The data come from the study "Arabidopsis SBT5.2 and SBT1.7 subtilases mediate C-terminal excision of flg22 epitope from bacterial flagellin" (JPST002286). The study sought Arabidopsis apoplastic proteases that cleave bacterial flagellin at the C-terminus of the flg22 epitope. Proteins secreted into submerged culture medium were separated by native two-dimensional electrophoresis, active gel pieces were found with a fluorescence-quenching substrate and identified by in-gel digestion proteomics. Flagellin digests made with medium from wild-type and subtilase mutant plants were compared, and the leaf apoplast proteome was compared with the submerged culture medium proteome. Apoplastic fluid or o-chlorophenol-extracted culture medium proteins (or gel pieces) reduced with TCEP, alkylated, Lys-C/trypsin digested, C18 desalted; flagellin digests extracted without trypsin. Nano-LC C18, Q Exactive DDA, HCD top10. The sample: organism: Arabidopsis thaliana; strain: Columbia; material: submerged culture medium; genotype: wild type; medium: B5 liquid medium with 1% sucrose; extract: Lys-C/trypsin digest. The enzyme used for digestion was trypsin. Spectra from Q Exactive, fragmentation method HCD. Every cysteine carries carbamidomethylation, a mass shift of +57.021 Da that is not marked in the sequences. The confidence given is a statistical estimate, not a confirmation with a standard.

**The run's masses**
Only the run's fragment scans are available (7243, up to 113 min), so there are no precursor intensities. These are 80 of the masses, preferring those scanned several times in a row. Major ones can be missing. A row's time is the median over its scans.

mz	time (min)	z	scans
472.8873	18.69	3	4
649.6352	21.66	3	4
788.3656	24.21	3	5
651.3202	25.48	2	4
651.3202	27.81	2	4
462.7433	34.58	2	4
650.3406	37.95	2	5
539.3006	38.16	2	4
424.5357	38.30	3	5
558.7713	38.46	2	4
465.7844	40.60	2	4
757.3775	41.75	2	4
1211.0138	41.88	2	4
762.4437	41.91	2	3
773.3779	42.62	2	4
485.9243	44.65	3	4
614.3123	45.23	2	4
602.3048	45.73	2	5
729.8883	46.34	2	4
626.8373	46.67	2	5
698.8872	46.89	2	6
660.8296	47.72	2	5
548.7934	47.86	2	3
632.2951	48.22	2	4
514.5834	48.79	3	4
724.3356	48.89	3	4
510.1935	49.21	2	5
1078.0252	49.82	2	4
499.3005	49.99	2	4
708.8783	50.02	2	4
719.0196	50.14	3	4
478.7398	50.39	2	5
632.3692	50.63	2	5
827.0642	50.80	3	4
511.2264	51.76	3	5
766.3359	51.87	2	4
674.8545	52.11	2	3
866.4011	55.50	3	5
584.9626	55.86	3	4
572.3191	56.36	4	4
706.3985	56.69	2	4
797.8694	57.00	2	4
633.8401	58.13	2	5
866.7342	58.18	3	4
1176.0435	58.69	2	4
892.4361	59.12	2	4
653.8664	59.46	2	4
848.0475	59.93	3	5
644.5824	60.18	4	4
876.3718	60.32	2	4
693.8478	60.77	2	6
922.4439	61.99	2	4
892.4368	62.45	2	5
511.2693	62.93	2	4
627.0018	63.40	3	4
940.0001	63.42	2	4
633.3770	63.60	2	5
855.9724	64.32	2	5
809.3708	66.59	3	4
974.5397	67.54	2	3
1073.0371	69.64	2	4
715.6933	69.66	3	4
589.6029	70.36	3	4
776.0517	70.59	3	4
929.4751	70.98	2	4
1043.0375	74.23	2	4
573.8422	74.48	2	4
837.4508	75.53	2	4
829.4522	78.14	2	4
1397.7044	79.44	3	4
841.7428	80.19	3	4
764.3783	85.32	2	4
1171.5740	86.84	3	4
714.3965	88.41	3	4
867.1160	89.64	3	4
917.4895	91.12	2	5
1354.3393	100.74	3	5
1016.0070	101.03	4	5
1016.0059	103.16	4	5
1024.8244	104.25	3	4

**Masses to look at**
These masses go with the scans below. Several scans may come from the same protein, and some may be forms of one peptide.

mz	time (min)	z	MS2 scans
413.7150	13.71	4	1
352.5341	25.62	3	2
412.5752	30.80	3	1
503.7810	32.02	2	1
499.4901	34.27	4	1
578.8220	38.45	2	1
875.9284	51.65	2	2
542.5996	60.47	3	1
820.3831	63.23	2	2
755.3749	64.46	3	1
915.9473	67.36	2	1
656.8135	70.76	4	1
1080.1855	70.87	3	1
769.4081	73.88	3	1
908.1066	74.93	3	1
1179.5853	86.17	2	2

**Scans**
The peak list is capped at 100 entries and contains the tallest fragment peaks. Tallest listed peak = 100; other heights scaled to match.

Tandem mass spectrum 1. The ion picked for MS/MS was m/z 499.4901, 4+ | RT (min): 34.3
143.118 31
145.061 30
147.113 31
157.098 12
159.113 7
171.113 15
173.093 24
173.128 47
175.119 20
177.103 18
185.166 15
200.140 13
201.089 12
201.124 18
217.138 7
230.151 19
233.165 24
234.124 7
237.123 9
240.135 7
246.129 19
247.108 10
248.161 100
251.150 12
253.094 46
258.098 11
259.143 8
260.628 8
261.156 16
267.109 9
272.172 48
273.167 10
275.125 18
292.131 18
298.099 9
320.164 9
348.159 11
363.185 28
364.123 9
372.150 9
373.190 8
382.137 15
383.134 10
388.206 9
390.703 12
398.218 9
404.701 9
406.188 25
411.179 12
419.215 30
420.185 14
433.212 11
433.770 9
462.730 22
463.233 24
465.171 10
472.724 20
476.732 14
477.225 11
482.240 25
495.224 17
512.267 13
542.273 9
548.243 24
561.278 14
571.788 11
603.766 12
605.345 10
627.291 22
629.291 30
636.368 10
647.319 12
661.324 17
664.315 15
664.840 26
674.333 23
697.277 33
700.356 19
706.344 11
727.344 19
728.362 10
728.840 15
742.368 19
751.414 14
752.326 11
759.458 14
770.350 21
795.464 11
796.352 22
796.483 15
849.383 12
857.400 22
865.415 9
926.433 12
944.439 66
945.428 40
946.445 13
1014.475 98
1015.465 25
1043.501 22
Ions assigned:
* 147.11 = y(1) +K
* 248.16 = y(2) +T
* 363.19 = y(3) +D
* 629.29 = y(5) +EH
* 742.37 = y(6) +L
* 857.40 = y(7) +D
* 944.44 = y(8) +S
* 472.72 = y(8)++
* 1043.50 = y(9) +V
* 727.34 = y(12)++ +HCL
* 145.06 = b(2) +SG
* 292.13 = b(3) +F
* 542.27 = b(5) +IH
* 420.19 = b(7)++ +HC
* 476.73 = b(8)++ +L
* 627.29 = b(11)++ +VSD
* 230.15 = y(2)-H2O
* 173.09 = y(3)-H2O++
* 482.24 = y(4)-H2O
* 926.43 = y(8)-H2O
* 661.32 = b(6)-H2O
* 411.18 = b(7)-H2O++
* 364.12 = int. EHD-H2O
* 373.19 = int. CLV
* 382.14 = int. EHD
* 398.22 = int. FIH
* 495.22 = int. DLEH
* 548.24 = int. IHHC
Match: SGFIHHCLVSDLEHDTK, probability 99%
From: Bifunctional purple acid phosphatase 26 (PAP26, Q949Y3, Arabidopsis thaliana)

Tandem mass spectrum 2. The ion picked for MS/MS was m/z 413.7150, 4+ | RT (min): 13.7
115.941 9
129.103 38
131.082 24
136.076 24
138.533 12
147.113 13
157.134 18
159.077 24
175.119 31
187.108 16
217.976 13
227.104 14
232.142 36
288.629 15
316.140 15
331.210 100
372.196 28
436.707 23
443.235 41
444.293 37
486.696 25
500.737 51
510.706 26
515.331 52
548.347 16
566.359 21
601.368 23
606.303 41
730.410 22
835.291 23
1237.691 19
Ions assigned:
* 175.12 = y(1) +R
* 232.14 = y(2) +G
* 331.21 = y(3) +V
* 444.29 = y(4) +I
* 515.33 = y(5) +A
* 372.20 = b(3) +RNT
* 443.24 = b(4) +A
* 606.30 = b(5) +Y
* 436.71 = b(7)++ +HE
* 500.74 = b(9)++ +AG
* 136.08 = imm Y
Match: RNTAYHEAGHAIVGR, probability 99%
From: ATP-dependent zinc metalloprotease FtsH (ftsH, Q87WP8, Pseudomonas syringae)

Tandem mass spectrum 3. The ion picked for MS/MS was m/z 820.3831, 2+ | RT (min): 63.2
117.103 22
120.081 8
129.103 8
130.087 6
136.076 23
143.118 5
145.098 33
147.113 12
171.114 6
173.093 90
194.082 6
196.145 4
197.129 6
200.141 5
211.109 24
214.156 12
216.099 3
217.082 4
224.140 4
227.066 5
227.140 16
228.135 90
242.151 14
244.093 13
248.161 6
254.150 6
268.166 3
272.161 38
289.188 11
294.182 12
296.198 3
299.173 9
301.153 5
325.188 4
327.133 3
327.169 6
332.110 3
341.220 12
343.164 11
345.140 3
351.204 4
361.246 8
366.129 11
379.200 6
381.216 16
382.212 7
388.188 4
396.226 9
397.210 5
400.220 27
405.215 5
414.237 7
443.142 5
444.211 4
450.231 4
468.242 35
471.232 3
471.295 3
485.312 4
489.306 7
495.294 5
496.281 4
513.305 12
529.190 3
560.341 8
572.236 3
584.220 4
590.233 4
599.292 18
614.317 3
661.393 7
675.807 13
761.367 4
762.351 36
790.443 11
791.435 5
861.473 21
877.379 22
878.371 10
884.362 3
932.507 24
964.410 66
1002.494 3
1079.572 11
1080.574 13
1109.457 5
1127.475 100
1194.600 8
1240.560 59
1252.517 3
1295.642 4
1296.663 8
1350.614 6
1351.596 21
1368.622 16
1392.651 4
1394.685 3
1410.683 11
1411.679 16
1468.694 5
Ions assigned:
* 147.11 = y(1) +K
* 294.18 = y(2) +F
* 381.22 = y(3) +S
* 468.24 = y(4) +S
* 599.29 = y(5) +M
* 762.35 = y(6) +Y
* 877.38 = y(7) +D
* 964.41 = y(8) +S
* 1127.48 = y(9) +Y
* 1240.56 = y(10) +L
* 1368.62 = y(11) +Q
* 173.09 = b(2) +TA
* 272.16 = b(3) +V
* 400.22 = b(4) +Q
* 513.31 = b(5) +L
* 129.10 = y(1)-H2O
* 130.09 = y(1)-NH3
* 1109.46 = y(9)-H2O
* 1350.61 = y(11)-H2O
* 1351.60 = y(11)-NH3
* 675.81 = y(11)-H2O++
* 254.15 = b(3)-H2O
* 382.21 = b(4)-H2O
* 495.29 = b(5)-H2O
* 496.28 = b(5)-NH3
* 145.10 = a(2)
* 485.31 = a(5)
* 143.12 = int. AV-CO
* 171.11 = int. AV
* 214.16 = int. QL-CO
* 242.15 = int. QL
* 299.17 = int. AVQ
* 341.22 = int. VQL
* 366.13 = int. YSD
* 405.22 = int. QLY
* 120.08 = imm F
* 136.08 = imm Y
Match: TAVQLYSDYMSSFK, probability 90%
From: Beta-amylase 5 (BAM5, P25853, Arabidopsis thaliana)
Likely interfering peptide: VQDTDFAAETAQLTK [z=2] - b(2) 228.14, y(2) 248.16, b(3) 343.16, y(3) 361.25, b(4) 444.21, y(4) 489.31, y(5) 560.34, y(6) 661.39, y(8) 861.47, y(9) 932.51, y(10) 1079.57, y(11) 1194.60, y(13) 1410.68

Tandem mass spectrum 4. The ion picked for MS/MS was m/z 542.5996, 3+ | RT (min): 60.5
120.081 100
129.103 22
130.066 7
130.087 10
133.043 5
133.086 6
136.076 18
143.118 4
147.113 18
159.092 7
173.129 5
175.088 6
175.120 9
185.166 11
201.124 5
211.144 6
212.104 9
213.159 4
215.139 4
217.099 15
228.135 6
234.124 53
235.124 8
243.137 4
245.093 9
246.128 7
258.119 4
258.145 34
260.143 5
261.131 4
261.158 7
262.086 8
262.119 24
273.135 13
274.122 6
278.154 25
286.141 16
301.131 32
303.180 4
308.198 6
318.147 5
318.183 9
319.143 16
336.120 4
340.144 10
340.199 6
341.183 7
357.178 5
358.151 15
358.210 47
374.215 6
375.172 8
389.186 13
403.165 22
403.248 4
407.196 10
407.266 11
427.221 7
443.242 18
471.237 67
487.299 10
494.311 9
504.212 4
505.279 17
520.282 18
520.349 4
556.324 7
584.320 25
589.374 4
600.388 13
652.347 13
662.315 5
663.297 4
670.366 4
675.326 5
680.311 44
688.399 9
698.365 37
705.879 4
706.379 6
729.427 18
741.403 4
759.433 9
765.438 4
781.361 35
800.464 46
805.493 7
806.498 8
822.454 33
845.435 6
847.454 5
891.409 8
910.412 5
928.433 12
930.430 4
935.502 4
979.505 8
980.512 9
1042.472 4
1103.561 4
Ions assigned:
* 147.11 = y(1) +K
* 278.15 = y(2) +M
* 407.20 = y(3) +E
* 520.28 = y(4) +L
* 680.31 = y(5) +C
* 781.36 = y(6) +T
* 928.43 = y(7) +F
* 1042.47 = y(8) +N
* 301.13 = b(2) +HY
* 358.15 = b(3) +G
* 471.24 = b(4) +I
* 584.32 = b(5) +L
* 698.37 = b(6) +N
* 845.44 = b(7) +F
* 129.10 = y(1)-H2O
* 130.09 = y(1)-NH3
* 260.14 = y(2)-H2O
* 261.13 = y(2)-NH3
* 389.19 = y(3)-H2O
* 910.41 = y(7)-H2O
* 340.14 = b(3)-H2O
* 273.14 = a(2)
* 443.24 = a(4)
* 556.32 = a(5)
* 670.37 = a(6)
* 375.17 = int. TCL
* 403.17 = int. CLE
* 504.21 = int. TCLE
* 120.08 = imm F
* 133.04 = imm C(cam)
* 136.08 = imm Y
Match: HYGILNFTCLEMK, probability 99%
From: Beta-amylase 5 (BAM5, P25853, Arabidopsis thaliana)
Likely interfering peptide: NFGLFFPNK [z=2] - y(2) 261.16, b(2) 262.12, b(3) 319.14, y(3) 358.21, y(4) 505.28, y(5) 652.35, y(7) 822.45

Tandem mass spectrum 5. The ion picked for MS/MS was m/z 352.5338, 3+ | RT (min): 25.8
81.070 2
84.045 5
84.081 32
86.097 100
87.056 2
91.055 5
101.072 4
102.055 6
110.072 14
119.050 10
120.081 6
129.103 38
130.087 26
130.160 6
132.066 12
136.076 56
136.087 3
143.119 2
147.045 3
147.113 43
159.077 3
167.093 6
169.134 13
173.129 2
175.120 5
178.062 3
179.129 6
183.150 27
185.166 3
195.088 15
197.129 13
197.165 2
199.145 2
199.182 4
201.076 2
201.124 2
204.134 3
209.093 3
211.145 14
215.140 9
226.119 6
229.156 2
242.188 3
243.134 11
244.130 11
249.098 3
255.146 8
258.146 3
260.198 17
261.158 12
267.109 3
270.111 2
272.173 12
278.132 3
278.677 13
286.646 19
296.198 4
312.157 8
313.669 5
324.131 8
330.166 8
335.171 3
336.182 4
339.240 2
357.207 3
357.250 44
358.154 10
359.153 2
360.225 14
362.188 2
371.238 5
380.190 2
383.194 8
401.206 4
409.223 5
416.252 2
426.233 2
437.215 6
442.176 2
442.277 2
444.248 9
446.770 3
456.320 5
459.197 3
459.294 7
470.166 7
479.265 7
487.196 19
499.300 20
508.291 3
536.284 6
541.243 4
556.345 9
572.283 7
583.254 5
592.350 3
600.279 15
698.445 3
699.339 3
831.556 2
Ions assigned:
* 147.11 = y(1) +K
* 260.20 = y(2) +L
* 357.25 = y(3) +P
* 179.13 = y(3)++
* 456.32 = y(4) +V
* 698.45 = y(6) +EI
* 446.77 = y(8)++ +GH
* 358.15 = b(3) +YGH
* 487.20 = b(4) +E
* 600.28 = b(5) +I
* 129.10 = y(1)-H2O
* 130.09 = y(1)-NH3
* 242.19 = y(2)-H2O
* 339.24 = y(3)-H2O
* 459.20 = a(4)
* 572.28 = a(5)
* 324.13 = int. GHE
* 437.22 = int. GHEI
* 479.27 = int. HEIV
* 84.05 = imm E-H2O
* 84.08 = imm K-NH3
* 86.10 = imm L/I
* 102.06 = imm E
* 110.07 = imm H
* 136.08 = imm Y
Match: YGHEIVPLK, probability 99%
From: Beta-amylase 5 (BAM5, P25853, Arabidopsis thaliana)

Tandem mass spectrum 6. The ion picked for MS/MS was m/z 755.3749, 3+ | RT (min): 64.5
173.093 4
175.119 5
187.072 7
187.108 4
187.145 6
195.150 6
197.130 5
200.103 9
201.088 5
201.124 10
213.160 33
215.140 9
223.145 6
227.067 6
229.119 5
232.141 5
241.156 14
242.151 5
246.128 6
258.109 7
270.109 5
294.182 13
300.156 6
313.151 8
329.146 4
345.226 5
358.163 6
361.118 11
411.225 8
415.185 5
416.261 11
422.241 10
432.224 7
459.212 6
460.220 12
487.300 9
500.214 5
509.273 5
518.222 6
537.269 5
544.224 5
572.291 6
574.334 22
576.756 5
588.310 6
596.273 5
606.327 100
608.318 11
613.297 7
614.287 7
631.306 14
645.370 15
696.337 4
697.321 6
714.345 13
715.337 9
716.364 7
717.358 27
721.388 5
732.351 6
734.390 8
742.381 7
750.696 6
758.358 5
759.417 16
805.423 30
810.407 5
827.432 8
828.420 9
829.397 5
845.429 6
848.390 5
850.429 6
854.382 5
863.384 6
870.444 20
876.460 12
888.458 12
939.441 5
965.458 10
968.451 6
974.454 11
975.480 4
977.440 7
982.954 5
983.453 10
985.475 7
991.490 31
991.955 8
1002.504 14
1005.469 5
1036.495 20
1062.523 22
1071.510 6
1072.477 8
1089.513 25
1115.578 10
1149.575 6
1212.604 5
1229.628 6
Ions assigned:
* 294.18 = y(2) +FK
* 422.24 = y(4) +GA
* 509.27 = y(5) +S
* 606.33 = y(6) +P
* 734.39 = y(7) +Q
* 805.42 = y(8) +A
* 876.46 = y(9) +A
* 991.49 = y(10) +D
* 1062.52 = y(11) +A
* 588.31 = y(12)++ +I
* 518.22 = b(5)
* 631.31 = b(6) +L
* 732.35 = b(7) +T
* 1089.51 = b(10) +LED
* 717.36 = y(7)-NH3
* 974.45 = y(10)-NH3
* 500.21 = b(5)-H2O
* 613.30 = b(6)-H2O
* 614.29 = b(6)-NH3
* 714.35 = b(7)-H2O
* 827.43 = b(8)-H2O
* 828.42 = b(8)-NH3
* 1071.51 = b(10)-H2O
* 1072.48 = b(10)-NH3
* 187.07 = int. AD
* 187.15 = int. LT-CO
* 197.13 = int. LT-H2O
* 200.10 = int. AQ
* 201.12 = int. DI-CO
* 215.14 = int. LT
* 229.12 = int. DI
* 242.15 = int. QL
* 258.11 = int. ADA
* 300.16 = int. DIA
* 313.15 = int. QPS
* 329.15 = int. ADAA
* 358.16 = int. LED
* 415.19 = int. DIAD
* 459.21 = int. TLED
* 460.22 = int. PSGAF
Match: TSNSQLTLEDIADAAQPSGAFK, probability 99%
From: Beta-amylase 5 (BAM5, P25853, Arabidopsis thaliana)

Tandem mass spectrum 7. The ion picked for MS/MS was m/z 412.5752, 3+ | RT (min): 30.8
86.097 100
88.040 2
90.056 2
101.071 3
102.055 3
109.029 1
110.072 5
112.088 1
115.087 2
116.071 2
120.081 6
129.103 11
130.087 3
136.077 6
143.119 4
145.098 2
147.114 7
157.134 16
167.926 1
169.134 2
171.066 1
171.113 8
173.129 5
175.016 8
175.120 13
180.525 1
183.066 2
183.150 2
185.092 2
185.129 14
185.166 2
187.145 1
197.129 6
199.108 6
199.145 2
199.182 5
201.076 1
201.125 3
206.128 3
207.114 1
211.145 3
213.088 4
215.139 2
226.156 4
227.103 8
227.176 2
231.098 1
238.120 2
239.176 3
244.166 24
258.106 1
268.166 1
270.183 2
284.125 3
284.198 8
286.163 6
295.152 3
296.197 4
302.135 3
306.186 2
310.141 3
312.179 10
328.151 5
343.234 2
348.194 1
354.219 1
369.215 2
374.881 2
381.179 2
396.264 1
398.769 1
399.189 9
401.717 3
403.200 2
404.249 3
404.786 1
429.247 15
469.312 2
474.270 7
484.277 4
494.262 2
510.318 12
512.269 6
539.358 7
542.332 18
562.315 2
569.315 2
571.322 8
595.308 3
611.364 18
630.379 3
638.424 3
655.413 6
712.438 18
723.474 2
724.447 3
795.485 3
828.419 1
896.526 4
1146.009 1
Ions assigned:
* 175.12 = y(1) +R
* 312.18 = y(2) +H
* 206.13 = y(3)++ +V
* 510.32 = y(4) +V
* 611.36 = y(5) +T
* 306.19 = y(5)++
* 724.45 = y(6) +I
* 795.49 = y(7) +A
* 896.53 = y(8) +T
* 374.88 = y(10)+++ +PE
* 211.15 = b(2) +LP
* 512.27 = b(5) +ETA
* 295.15 = y(2)-NH3
* 494.26 = b(5)-H2O
* 183.15 = a(2)
* 484.28 = a(5)
* 284.13 = int. ETA-H2O
* 302.14 = int. ETA
* 310.14 = int. PET-H2O
* 328.15 = int. PET
* 399.19 = int. PETA
* 86.10 = imm L/I
* 102.06 = imm E
* 110.07 = imm H
* 112.09 = imm R-NH3
Match: LPETAITVVHR, probability 99%
From: Phosphate-binding protein PstS (pstS, Q880A3, Pseudomonas syringae)

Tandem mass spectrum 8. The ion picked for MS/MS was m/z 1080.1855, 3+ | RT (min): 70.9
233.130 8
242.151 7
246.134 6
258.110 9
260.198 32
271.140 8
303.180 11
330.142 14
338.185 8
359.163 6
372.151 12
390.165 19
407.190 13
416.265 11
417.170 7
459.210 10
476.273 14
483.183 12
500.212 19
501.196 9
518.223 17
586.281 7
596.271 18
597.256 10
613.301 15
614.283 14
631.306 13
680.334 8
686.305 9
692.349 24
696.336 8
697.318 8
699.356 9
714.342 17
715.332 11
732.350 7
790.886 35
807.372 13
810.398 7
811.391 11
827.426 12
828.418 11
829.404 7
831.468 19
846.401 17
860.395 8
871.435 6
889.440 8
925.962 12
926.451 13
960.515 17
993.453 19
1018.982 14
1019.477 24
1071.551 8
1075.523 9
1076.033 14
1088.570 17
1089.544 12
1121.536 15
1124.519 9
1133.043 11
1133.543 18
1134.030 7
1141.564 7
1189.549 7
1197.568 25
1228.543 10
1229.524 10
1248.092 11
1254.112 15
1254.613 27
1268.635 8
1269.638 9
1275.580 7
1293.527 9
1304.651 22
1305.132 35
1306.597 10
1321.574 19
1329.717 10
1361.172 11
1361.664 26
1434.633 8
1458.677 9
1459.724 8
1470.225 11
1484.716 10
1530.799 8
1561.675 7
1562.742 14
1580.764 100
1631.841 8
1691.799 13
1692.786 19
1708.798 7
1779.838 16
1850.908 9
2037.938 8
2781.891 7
Compared with scan 6, this peptide measures about 974.43 Da heavier. Recurring here: scan 6's b(5), b(6) and b(7). Moved by the same mass: scan 6's y(2) to 1268.64 (y(10) here), y(6) to 1580.76 (y(14) here), y(7) to 1708.80 (y(15) here), y(8) to 1779.84 (y(16) here), y(9) to 1850.91 (y(17) here).
Ions assigned:
* 260.20 = y(2) +LK
* 476.27 = y(4) +TD
* 692.35 = y(6) +SE
* 807.37 = y(7) +D
* 993.45 = y(8) +W
* 1121.54 = y(9) +K
* 1268.64 = y(10) +F
* 1580.76 = y(14)
* 790.89 = y(14)++
* 1708.80 = y(15) +Q
* 1779.84 = y(16) +A
* 1850.91 = y(17) +A
* 925.96 = y(17)++
* 1018.98 = y(19)++ +AD
* 1075.52 = y(20)++ +I
* 1133.04 = y(21)++ +D
* 1197.57 = y(22)++ +E
* 1254.11 = y(23)++ +L
* 1361.17 = y(25)++ +LT
* 390.17 = b(4)
* 518.22 = b(5) +Q
* 631.31 = b(6) +L
* 732.35 = b(7) +T
* 1562.74 = y(14)-H2O
* 1691.80 = y(15)-NH3
* 846.40 = y(15)-NH3++
* 1124.52 = y(21)-NH3++
* 1459.72 = y(27)-H2O++
* 372.15 = b(4)-H2O
* 500.21 = b(5)-H2O
* 501.20 = b(5)-NH3
* 613.30 = b(6)-H2O
* 614.28 = b(6)-NH3
* 714.34 = b(7)-H2O
* 715.33 = b(7)-NH3
* 827.43 = b(8)-H2O
* 828.42 = b(8)-NH3
* 242.15 = int. QL
* 258.11 = int. ADA
* 271.14 = int. AAQ
* 330.14 = int. NSQ
* 459.21 = int. TLED
* 1019.48 = y(19)++ 13C
* 1076.03 = y(20)++ 13C
* 1133.54 = y(21)++ 13C
* 1254.61 = y(23)++ 13C
* 1269.64 = y(10) 13C
* 1361.66 = y(25)++ 13C
Match: TSNSQLTLEDIADAAQPSGAFKWDSETDLK, probability 99%
From: Beta-amylase 5 (BAM5, P25853, Arabidopsis thaliana)

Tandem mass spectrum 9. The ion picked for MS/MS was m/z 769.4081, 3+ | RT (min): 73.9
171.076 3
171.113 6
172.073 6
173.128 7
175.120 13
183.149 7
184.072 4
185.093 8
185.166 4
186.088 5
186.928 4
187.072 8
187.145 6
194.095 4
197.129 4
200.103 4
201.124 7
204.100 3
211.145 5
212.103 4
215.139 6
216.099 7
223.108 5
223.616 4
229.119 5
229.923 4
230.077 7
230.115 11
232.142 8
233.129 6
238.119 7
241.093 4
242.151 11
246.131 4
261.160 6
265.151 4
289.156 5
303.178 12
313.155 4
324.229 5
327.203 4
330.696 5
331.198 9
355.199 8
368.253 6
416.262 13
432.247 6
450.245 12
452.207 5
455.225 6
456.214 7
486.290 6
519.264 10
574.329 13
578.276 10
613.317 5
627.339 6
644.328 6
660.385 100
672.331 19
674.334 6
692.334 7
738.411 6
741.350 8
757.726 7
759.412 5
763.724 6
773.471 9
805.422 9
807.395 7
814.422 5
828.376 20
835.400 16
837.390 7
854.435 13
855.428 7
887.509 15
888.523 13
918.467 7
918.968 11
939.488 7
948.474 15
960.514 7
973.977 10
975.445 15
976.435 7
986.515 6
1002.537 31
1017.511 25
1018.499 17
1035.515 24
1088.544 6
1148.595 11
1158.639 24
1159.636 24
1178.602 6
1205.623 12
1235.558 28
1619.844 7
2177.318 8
Ions assigned:
* 175.12 = y(1) +R
* 232.14 = y(2) +G
* 303.18 = y(3) +A
* 450.25 = y(4) +F
* 660.39 = y(6) +PL
* 330.70 = y(6)++
* 773.47 = y(7) +L
* 887.51 = y(8) +N
* 1002.54 = y(9) +D
* 1158.64 = y(11) +GV
* 672.33 = b(6)
* 835.40 = b(7) +Y
* 948.47 = b(8) +L
* 1035.52 = b(9) +S
* 1148.60 = b(10) +I
* 1205.62 = b(11) +G
* 1017.51 = b(9)-H2O
* 1018.50 = b(9)-NH3
* 644.33 = b(12)-NH3++
* 763.72 = p-NH3+++
* 324.23 = int. LPL
* 1159.64 = y(11) 13C
Match: GTRDIEYLSIGVDNLPLFAGR, probability 99%
From: Beta-amylase 5 (BAM5, P25853, Arabidopsis thaliana)

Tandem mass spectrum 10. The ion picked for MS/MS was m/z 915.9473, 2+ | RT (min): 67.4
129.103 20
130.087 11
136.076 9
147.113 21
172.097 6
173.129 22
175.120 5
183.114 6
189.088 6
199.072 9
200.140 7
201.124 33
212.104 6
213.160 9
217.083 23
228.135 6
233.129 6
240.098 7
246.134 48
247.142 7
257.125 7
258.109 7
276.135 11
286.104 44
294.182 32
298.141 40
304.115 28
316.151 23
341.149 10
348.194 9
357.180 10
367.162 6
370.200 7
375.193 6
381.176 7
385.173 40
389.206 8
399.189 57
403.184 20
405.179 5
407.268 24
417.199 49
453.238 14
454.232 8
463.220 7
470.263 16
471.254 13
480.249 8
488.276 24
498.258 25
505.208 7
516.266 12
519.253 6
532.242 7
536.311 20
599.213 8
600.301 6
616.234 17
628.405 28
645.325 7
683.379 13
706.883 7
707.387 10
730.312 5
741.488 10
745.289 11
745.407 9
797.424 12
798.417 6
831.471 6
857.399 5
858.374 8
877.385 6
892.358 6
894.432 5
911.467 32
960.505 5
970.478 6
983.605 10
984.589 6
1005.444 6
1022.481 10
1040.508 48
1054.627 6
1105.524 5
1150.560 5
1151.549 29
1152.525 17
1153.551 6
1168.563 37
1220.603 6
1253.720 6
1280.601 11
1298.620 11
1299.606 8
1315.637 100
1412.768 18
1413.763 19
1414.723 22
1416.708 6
Ions assigned:
* 147.11 = y(1) +K
* 294.18 = y(2) +F
* 407.27 = y(3) +L
* 536.31 = y(4) +E
* 683.38 = y(5) +F
* 797.42 = y(6) +N
* 911.47 = y(7) +N
* 1040.51 = y(8) +E
* 1168.56 = y(9) +Q
* 1315.64 = y(10) +F
* 201.12 = b(2) +LS
* 316.15 = b(3) +D
* 417.20 = b(4) +T
* 516.27 = b(5) +V
* 129.10 = y(1)-H2O
* 130.09 = y(1)-NH3
* 894.43 = y(7)-NH3
* 1150.56 = y(9)-H2O
* 1151.55 = y(9)-NH3
* 1298.62 = y(10)-NH3
* 183.11 = b(2)-H2O
* 298.14 = b(3)-H2O
* 399.19 = b(4)-H2O
* 498.26 = b(5)-H2O
* 645.33 = b(6)-H2O
* 173.13 = a(2)
* 389.21 = a(4)
* 488.28 = a(5)
* 189.09 = int. DT-CO
* 199.07 = int. DT-H2O
* 217.08 = int. DT
* 240.10 = int. QE-H2O
* 258.11 = int. QE
* 276.14 = int. FQ
* 286.10 = int. SDT-H2O
* 304.12 = int. SDT
* 348.19 = int. TVF
* 403.18 = int. SDTV
* 405.18 = int. FQE
* 463.22 = int. DTVF
* 505.21 = int. ENNF
Match: LSDTVFQENNFELFK, probability 99%
From: Beta-amylase 5 (BAM5, P25853, Arabidopsis thaliana)

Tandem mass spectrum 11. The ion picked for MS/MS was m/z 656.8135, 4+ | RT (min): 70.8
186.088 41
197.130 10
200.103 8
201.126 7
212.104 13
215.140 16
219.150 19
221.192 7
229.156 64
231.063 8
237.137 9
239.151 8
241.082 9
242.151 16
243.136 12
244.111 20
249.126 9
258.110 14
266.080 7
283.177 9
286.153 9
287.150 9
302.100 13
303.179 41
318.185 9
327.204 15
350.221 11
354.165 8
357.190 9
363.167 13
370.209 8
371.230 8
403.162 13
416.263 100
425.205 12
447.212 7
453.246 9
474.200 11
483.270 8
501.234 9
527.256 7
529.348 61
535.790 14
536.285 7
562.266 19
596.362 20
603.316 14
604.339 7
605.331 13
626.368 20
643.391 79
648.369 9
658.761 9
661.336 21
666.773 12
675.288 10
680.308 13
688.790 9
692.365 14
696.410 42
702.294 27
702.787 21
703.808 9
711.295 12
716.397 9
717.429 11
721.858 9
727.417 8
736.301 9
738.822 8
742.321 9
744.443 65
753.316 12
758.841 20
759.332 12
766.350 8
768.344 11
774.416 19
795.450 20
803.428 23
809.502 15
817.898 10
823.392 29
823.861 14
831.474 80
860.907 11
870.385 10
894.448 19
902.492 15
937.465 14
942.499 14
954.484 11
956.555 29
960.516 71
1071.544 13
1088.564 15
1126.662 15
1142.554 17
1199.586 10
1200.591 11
Ions assigned:
* 425.21 = y(3) +YDK
* 562.27 = y(4) +H
* 661.34 = y(5) +V
* 774.42 = y(6) +L
* 937.47 = y(7) +Y
* 1199.59 = y(9) +FD
* 483.27 = b(4)
* 596.36 = b(5) +L
* 219.15 = a(2)
* 1200.59 = y(9) 13C
Match: FVVHLPNSCEIEFDYLVHYDK, probability 90%
From: hypothetical protein (AT9943_LOCUS19608, A0A7G2F8W7, Arabidopsis thaliana)

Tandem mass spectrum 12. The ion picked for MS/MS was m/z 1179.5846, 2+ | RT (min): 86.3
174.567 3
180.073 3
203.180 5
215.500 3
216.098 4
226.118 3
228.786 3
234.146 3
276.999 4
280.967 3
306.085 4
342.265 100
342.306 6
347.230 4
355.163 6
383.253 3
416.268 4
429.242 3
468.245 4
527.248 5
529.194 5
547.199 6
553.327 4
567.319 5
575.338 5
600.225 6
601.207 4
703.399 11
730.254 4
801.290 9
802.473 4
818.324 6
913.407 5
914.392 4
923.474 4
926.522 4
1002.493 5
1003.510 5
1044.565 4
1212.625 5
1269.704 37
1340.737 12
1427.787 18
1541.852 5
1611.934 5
Ions assigned:
* 234.15 = y(2) +SK
* 347.23 = y(3) +L
* 575.34 = y(5) +EV
* 703.40 = y(6) +Q
* 802.47 = y(7) +V
* 1269.70 = y(11)
* 1340.74 = y(12) +A
* 1427.79 = y(13) +S
* 547.20 = b(5)
* 818.32 = b(8) +AEA
* 529.19 = b(5)-H2O
* 600.23 = b(6)-H2O
* 601.21 = b(6)-NH3
* 730.25 = b(7)-NH3
* 801.29 = b(8)-NH3
* 913.41 = b(9)-H2O
* 914.39 = b(9)-NH3
* 216.10 = int. NT
* 226.12 = int. PQ
* 355.16 = int. PQE
* 468.25 = int. PQEL
* 567.32 = int. PQELV
Match: DTDNTAEALSAPQELVQEVLSK, probability 90%
From: Beta-amylase 5 (BAM5, P25853, Arabidopsis thaliana)

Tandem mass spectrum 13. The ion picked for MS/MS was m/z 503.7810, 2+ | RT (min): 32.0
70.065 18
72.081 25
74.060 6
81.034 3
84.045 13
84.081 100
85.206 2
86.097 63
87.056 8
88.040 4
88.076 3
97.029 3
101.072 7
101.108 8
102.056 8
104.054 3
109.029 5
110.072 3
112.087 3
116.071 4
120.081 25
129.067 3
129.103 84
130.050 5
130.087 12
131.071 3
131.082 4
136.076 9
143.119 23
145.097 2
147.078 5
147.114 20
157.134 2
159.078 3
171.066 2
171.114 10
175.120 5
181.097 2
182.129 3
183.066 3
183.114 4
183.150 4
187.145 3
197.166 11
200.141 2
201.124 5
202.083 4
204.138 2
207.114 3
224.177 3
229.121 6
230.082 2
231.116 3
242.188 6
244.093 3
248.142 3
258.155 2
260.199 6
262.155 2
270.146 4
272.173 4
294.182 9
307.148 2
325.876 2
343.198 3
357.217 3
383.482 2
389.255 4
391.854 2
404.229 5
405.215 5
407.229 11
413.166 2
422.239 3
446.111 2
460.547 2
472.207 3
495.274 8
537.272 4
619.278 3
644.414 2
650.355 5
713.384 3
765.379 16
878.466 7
Ions assigned:
* 147.11 = y(1) +K
* 294.18 = y(2) +F
* 422.24 = y(3) +Q
* 537.27 = y(4) +D
* 650.36 = y(5) +I
* 765.38 = y(6) +D
* 878.47 = y(7) +L
* 242.19 = b(2) +KL
* 357.22 = b(3) +D
* 713.38 = b(6) +IDQ
* 129.10 = y(1)-H2O
* 130.09 = y(1)-NH3
* 404.23 = y(3)-H2O
* 405.22 = y(3)-NH3
* 224.18 = b(2)-H2O
* 101.11 = a(1)
* 495.27 = p-NH3++
* 472.21 = int. DIDQ
* 84.05 = imm Q-NH3
* 84.08 = imm K-NH3
* 86.10 = imm L/I
* 88.04 = imm D
* 101.07 = imm Q
* 120.08 = imm F
Match: KLDIDQFK, probability 99%
From: hypothetical protein (AT9943_LOCUS19608, A0A7G2F8W7, Arabidopsis thaliana)

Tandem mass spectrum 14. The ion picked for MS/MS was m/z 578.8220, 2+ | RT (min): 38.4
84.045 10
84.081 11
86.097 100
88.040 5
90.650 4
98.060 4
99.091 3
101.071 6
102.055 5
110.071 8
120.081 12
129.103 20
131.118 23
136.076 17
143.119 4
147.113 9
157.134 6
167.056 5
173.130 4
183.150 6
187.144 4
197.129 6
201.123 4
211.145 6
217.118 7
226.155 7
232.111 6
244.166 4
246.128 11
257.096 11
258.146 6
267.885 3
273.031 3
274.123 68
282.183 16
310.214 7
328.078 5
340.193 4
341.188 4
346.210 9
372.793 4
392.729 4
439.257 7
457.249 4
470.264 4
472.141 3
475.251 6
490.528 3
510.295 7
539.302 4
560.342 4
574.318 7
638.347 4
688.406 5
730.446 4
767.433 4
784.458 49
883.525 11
Ions assigned:
* 147.11 = y(1) +K
* 346.21 = y(3) +AQ
* 475.25 = y(4) +E
* 574.32 = y(5) +V
* 784.46 = y(7) +PL
* 392.73 = y(7)++
* 883.53 = y(8) +V
* 274.12 = b(2) +LC
* 129.10 = y(1)-H2O
* 258.15 = y(2)-NH3
* 457.25 = y(4)-H2O
* 767.43 = y(7)-NH3
* 246.13 = a(2)
* 183.15 = int. PL-CO
* 197.13 = int. VP
* 211.15 = int. PL
* 310.21 = int. VPL
* 439.26 = int. PLVE
* 510.30 = int. PLVEA
* 638.35 = int. PLVEAQ
* 84.05 = imm E-H2O
* 84.08 = imm K-NH3
* 86.10 = imm L/I
* 101.07 = imm Q
* 102.06 = imm E
Match: LCVPLVEAQK, probability 99%
From: hypothetical protein (AT9943_LOCUS17657, A0A7G2F3V5, Arabidopsis thaliana)

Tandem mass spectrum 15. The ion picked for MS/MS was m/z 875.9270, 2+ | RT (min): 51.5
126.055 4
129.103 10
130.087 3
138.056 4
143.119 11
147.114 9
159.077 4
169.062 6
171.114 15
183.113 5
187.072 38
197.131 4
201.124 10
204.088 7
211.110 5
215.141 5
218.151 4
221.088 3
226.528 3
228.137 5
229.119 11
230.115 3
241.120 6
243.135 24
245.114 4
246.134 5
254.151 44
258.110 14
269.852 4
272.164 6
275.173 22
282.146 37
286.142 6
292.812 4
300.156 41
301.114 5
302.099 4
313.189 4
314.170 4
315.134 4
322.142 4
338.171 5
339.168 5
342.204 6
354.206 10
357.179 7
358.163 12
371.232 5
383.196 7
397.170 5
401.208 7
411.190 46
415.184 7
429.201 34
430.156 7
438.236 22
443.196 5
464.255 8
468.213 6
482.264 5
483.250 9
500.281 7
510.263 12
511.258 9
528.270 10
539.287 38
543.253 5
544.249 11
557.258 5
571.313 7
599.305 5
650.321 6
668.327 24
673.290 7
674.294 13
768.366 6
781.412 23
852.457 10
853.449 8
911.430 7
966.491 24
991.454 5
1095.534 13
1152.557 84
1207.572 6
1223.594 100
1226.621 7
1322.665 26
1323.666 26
Ions assigned:
* 147.11 = y(1) +K
* 218.15 = y(2) +A
* 275.17 = y(3) +G
* 438.24 = y(4) +Y
* 539.29 = y(5) +T
* 668.33 = y(6) +E
* 781.41 = y(7) +L
* 852.46 = y(8) +A
* 966.49 = y(9) +N
* 1095.53 = y(10) +E
* 1152.56 = y(11) +G
* 1223.59 = y(12) +A
* 1322.67 = y(13) +V
* 187.07 = b(2) +EG
* 300.16 = b(3) +I
* 429.20 = b(4) +E
* 528.27 = b(5) +V
* 599.31 = b(6) +A
* 129.10 = y(1)-H2O
* 130.09 = y(1)-NH3
* 201.12 = y(2)-NH3
* 650.32 = y(6)-H2O
* 169.06 = b(2)-H2O
* 282.15 = b(3)-H2O
* 411.19 = b(4)-H2O
* 510.26 = b(5)-H2O
* 159.08 = a(2)
* 272.16 = a(3)
* 401.21 = a(4)
* 571.31 = a(6)
* 143.12 = int. GI-CO
* 171.11 = int. GI
* 211.11 = int. EV-H2O
* 215.14 = int. IE-CO
* 228.14 = int. VAG
* 229.12 = int. EV
* 243.14 = int. IE
* 258.11 = int. AGE
* 301.11 = int. GEN
* 314.17 = int. ALE
* 315.13 = int. ENA
* 322.14 = int. TYG
* 342.20 = int. IEV
* 357.18 = int. EVAG
* 1323.67 = y(13) 13C
Match: EGIEVAGENALETYGAK, probability 99%
From: Beta-amylase 5 (BAM5, P25853, Arabidopsis thaliana)

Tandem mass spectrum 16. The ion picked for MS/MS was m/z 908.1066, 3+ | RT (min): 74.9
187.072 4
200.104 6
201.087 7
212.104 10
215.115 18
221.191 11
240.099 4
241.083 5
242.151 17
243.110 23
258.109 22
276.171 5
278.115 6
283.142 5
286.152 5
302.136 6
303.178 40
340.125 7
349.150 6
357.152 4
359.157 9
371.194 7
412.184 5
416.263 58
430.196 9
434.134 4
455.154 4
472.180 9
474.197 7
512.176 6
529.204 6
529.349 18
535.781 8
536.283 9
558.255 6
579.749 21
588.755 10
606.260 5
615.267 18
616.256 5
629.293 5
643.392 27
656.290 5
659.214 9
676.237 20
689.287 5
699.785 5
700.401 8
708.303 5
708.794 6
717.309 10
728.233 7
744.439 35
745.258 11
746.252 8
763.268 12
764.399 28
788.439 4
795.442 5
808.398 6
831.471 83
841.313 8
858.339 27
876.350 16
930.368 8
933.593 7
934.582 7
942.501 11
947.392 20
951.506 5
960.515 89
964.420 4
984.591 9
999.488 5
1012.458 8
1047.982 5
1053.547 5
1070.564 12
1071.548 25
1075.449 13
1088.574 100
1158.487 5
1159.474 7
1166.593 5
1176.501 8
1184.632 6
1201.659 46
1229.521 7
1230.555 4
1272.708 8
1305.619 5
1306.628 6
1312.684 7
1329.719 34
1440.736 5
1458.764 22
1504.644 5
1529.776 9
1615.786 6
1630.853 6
Ions assigned: nothing assigned
Match: no peptide assigned

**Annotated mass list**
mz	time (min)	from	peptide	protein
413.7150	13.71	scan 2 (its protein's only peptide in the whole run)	RNTAYHEAGHAIVGR	ftsH (rests on one peptide)
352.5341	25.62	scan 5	YGHEIVPLK	BAM5
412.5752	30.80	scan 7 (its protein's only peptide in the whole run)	LPETAITVVHR	pstS (rests on one peptide)
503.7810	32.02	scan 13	KLDIDQFK	hypothetical protein (A0A7G2F8W7)
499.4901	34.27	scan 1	SGFIHHCLVSDLEHDTK	PAP26
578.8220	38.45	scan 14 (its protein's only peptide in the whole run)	LCVPLVEAQK	hypothetical protein (A0A7G2F3V5) (rests on one peptide)
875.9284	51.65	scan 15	EGIEVAGENALETYGAK	BAM5
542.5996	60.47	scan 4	HYGILNFTCLEMK	BAM5
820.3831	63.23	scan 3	TAVQLYSDYMSSFK	BAM5
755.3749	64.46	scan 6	TSNSQLTLEDIADAAQPSGAFK	BAM5
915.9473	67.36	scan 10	LSDTVFQENNFELFK	BAM5
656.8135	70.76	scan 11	FVVHLPNSCEIEFDYLVHYDK	hypothetical protein (A0A7G2F8W7)
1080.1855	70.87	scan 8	TSNSQLTLEDIADAAQPSGAFKWDSETDLK	BAM5
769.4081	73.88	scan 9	GTRDIEYLSIGVDNLPLFAGR	BAM5
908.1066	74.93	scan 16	no label	-
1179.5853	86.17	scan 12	DTDNTAEALSAPQELVQEVLSK	BAM5

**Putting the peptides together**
- Scans 3, 4, 5, 6, 8, 9, 10, 12 and 15: 9 peptides of Beta-amylase 5 (BAM5, P25853, Arabidopsis thaliana). These scans cover residues 131-165, 338-372, 376-392, 424-438 and 457-495 of its 498 residues.
- Scans 11 and 13: 2 peptides of hypothetical protein (AT9943_LOCUS19608, A0A7G2F8W7, Arabidopsis thaliana). These scans cover residues 65-85 and 136-143 of its 810 residues.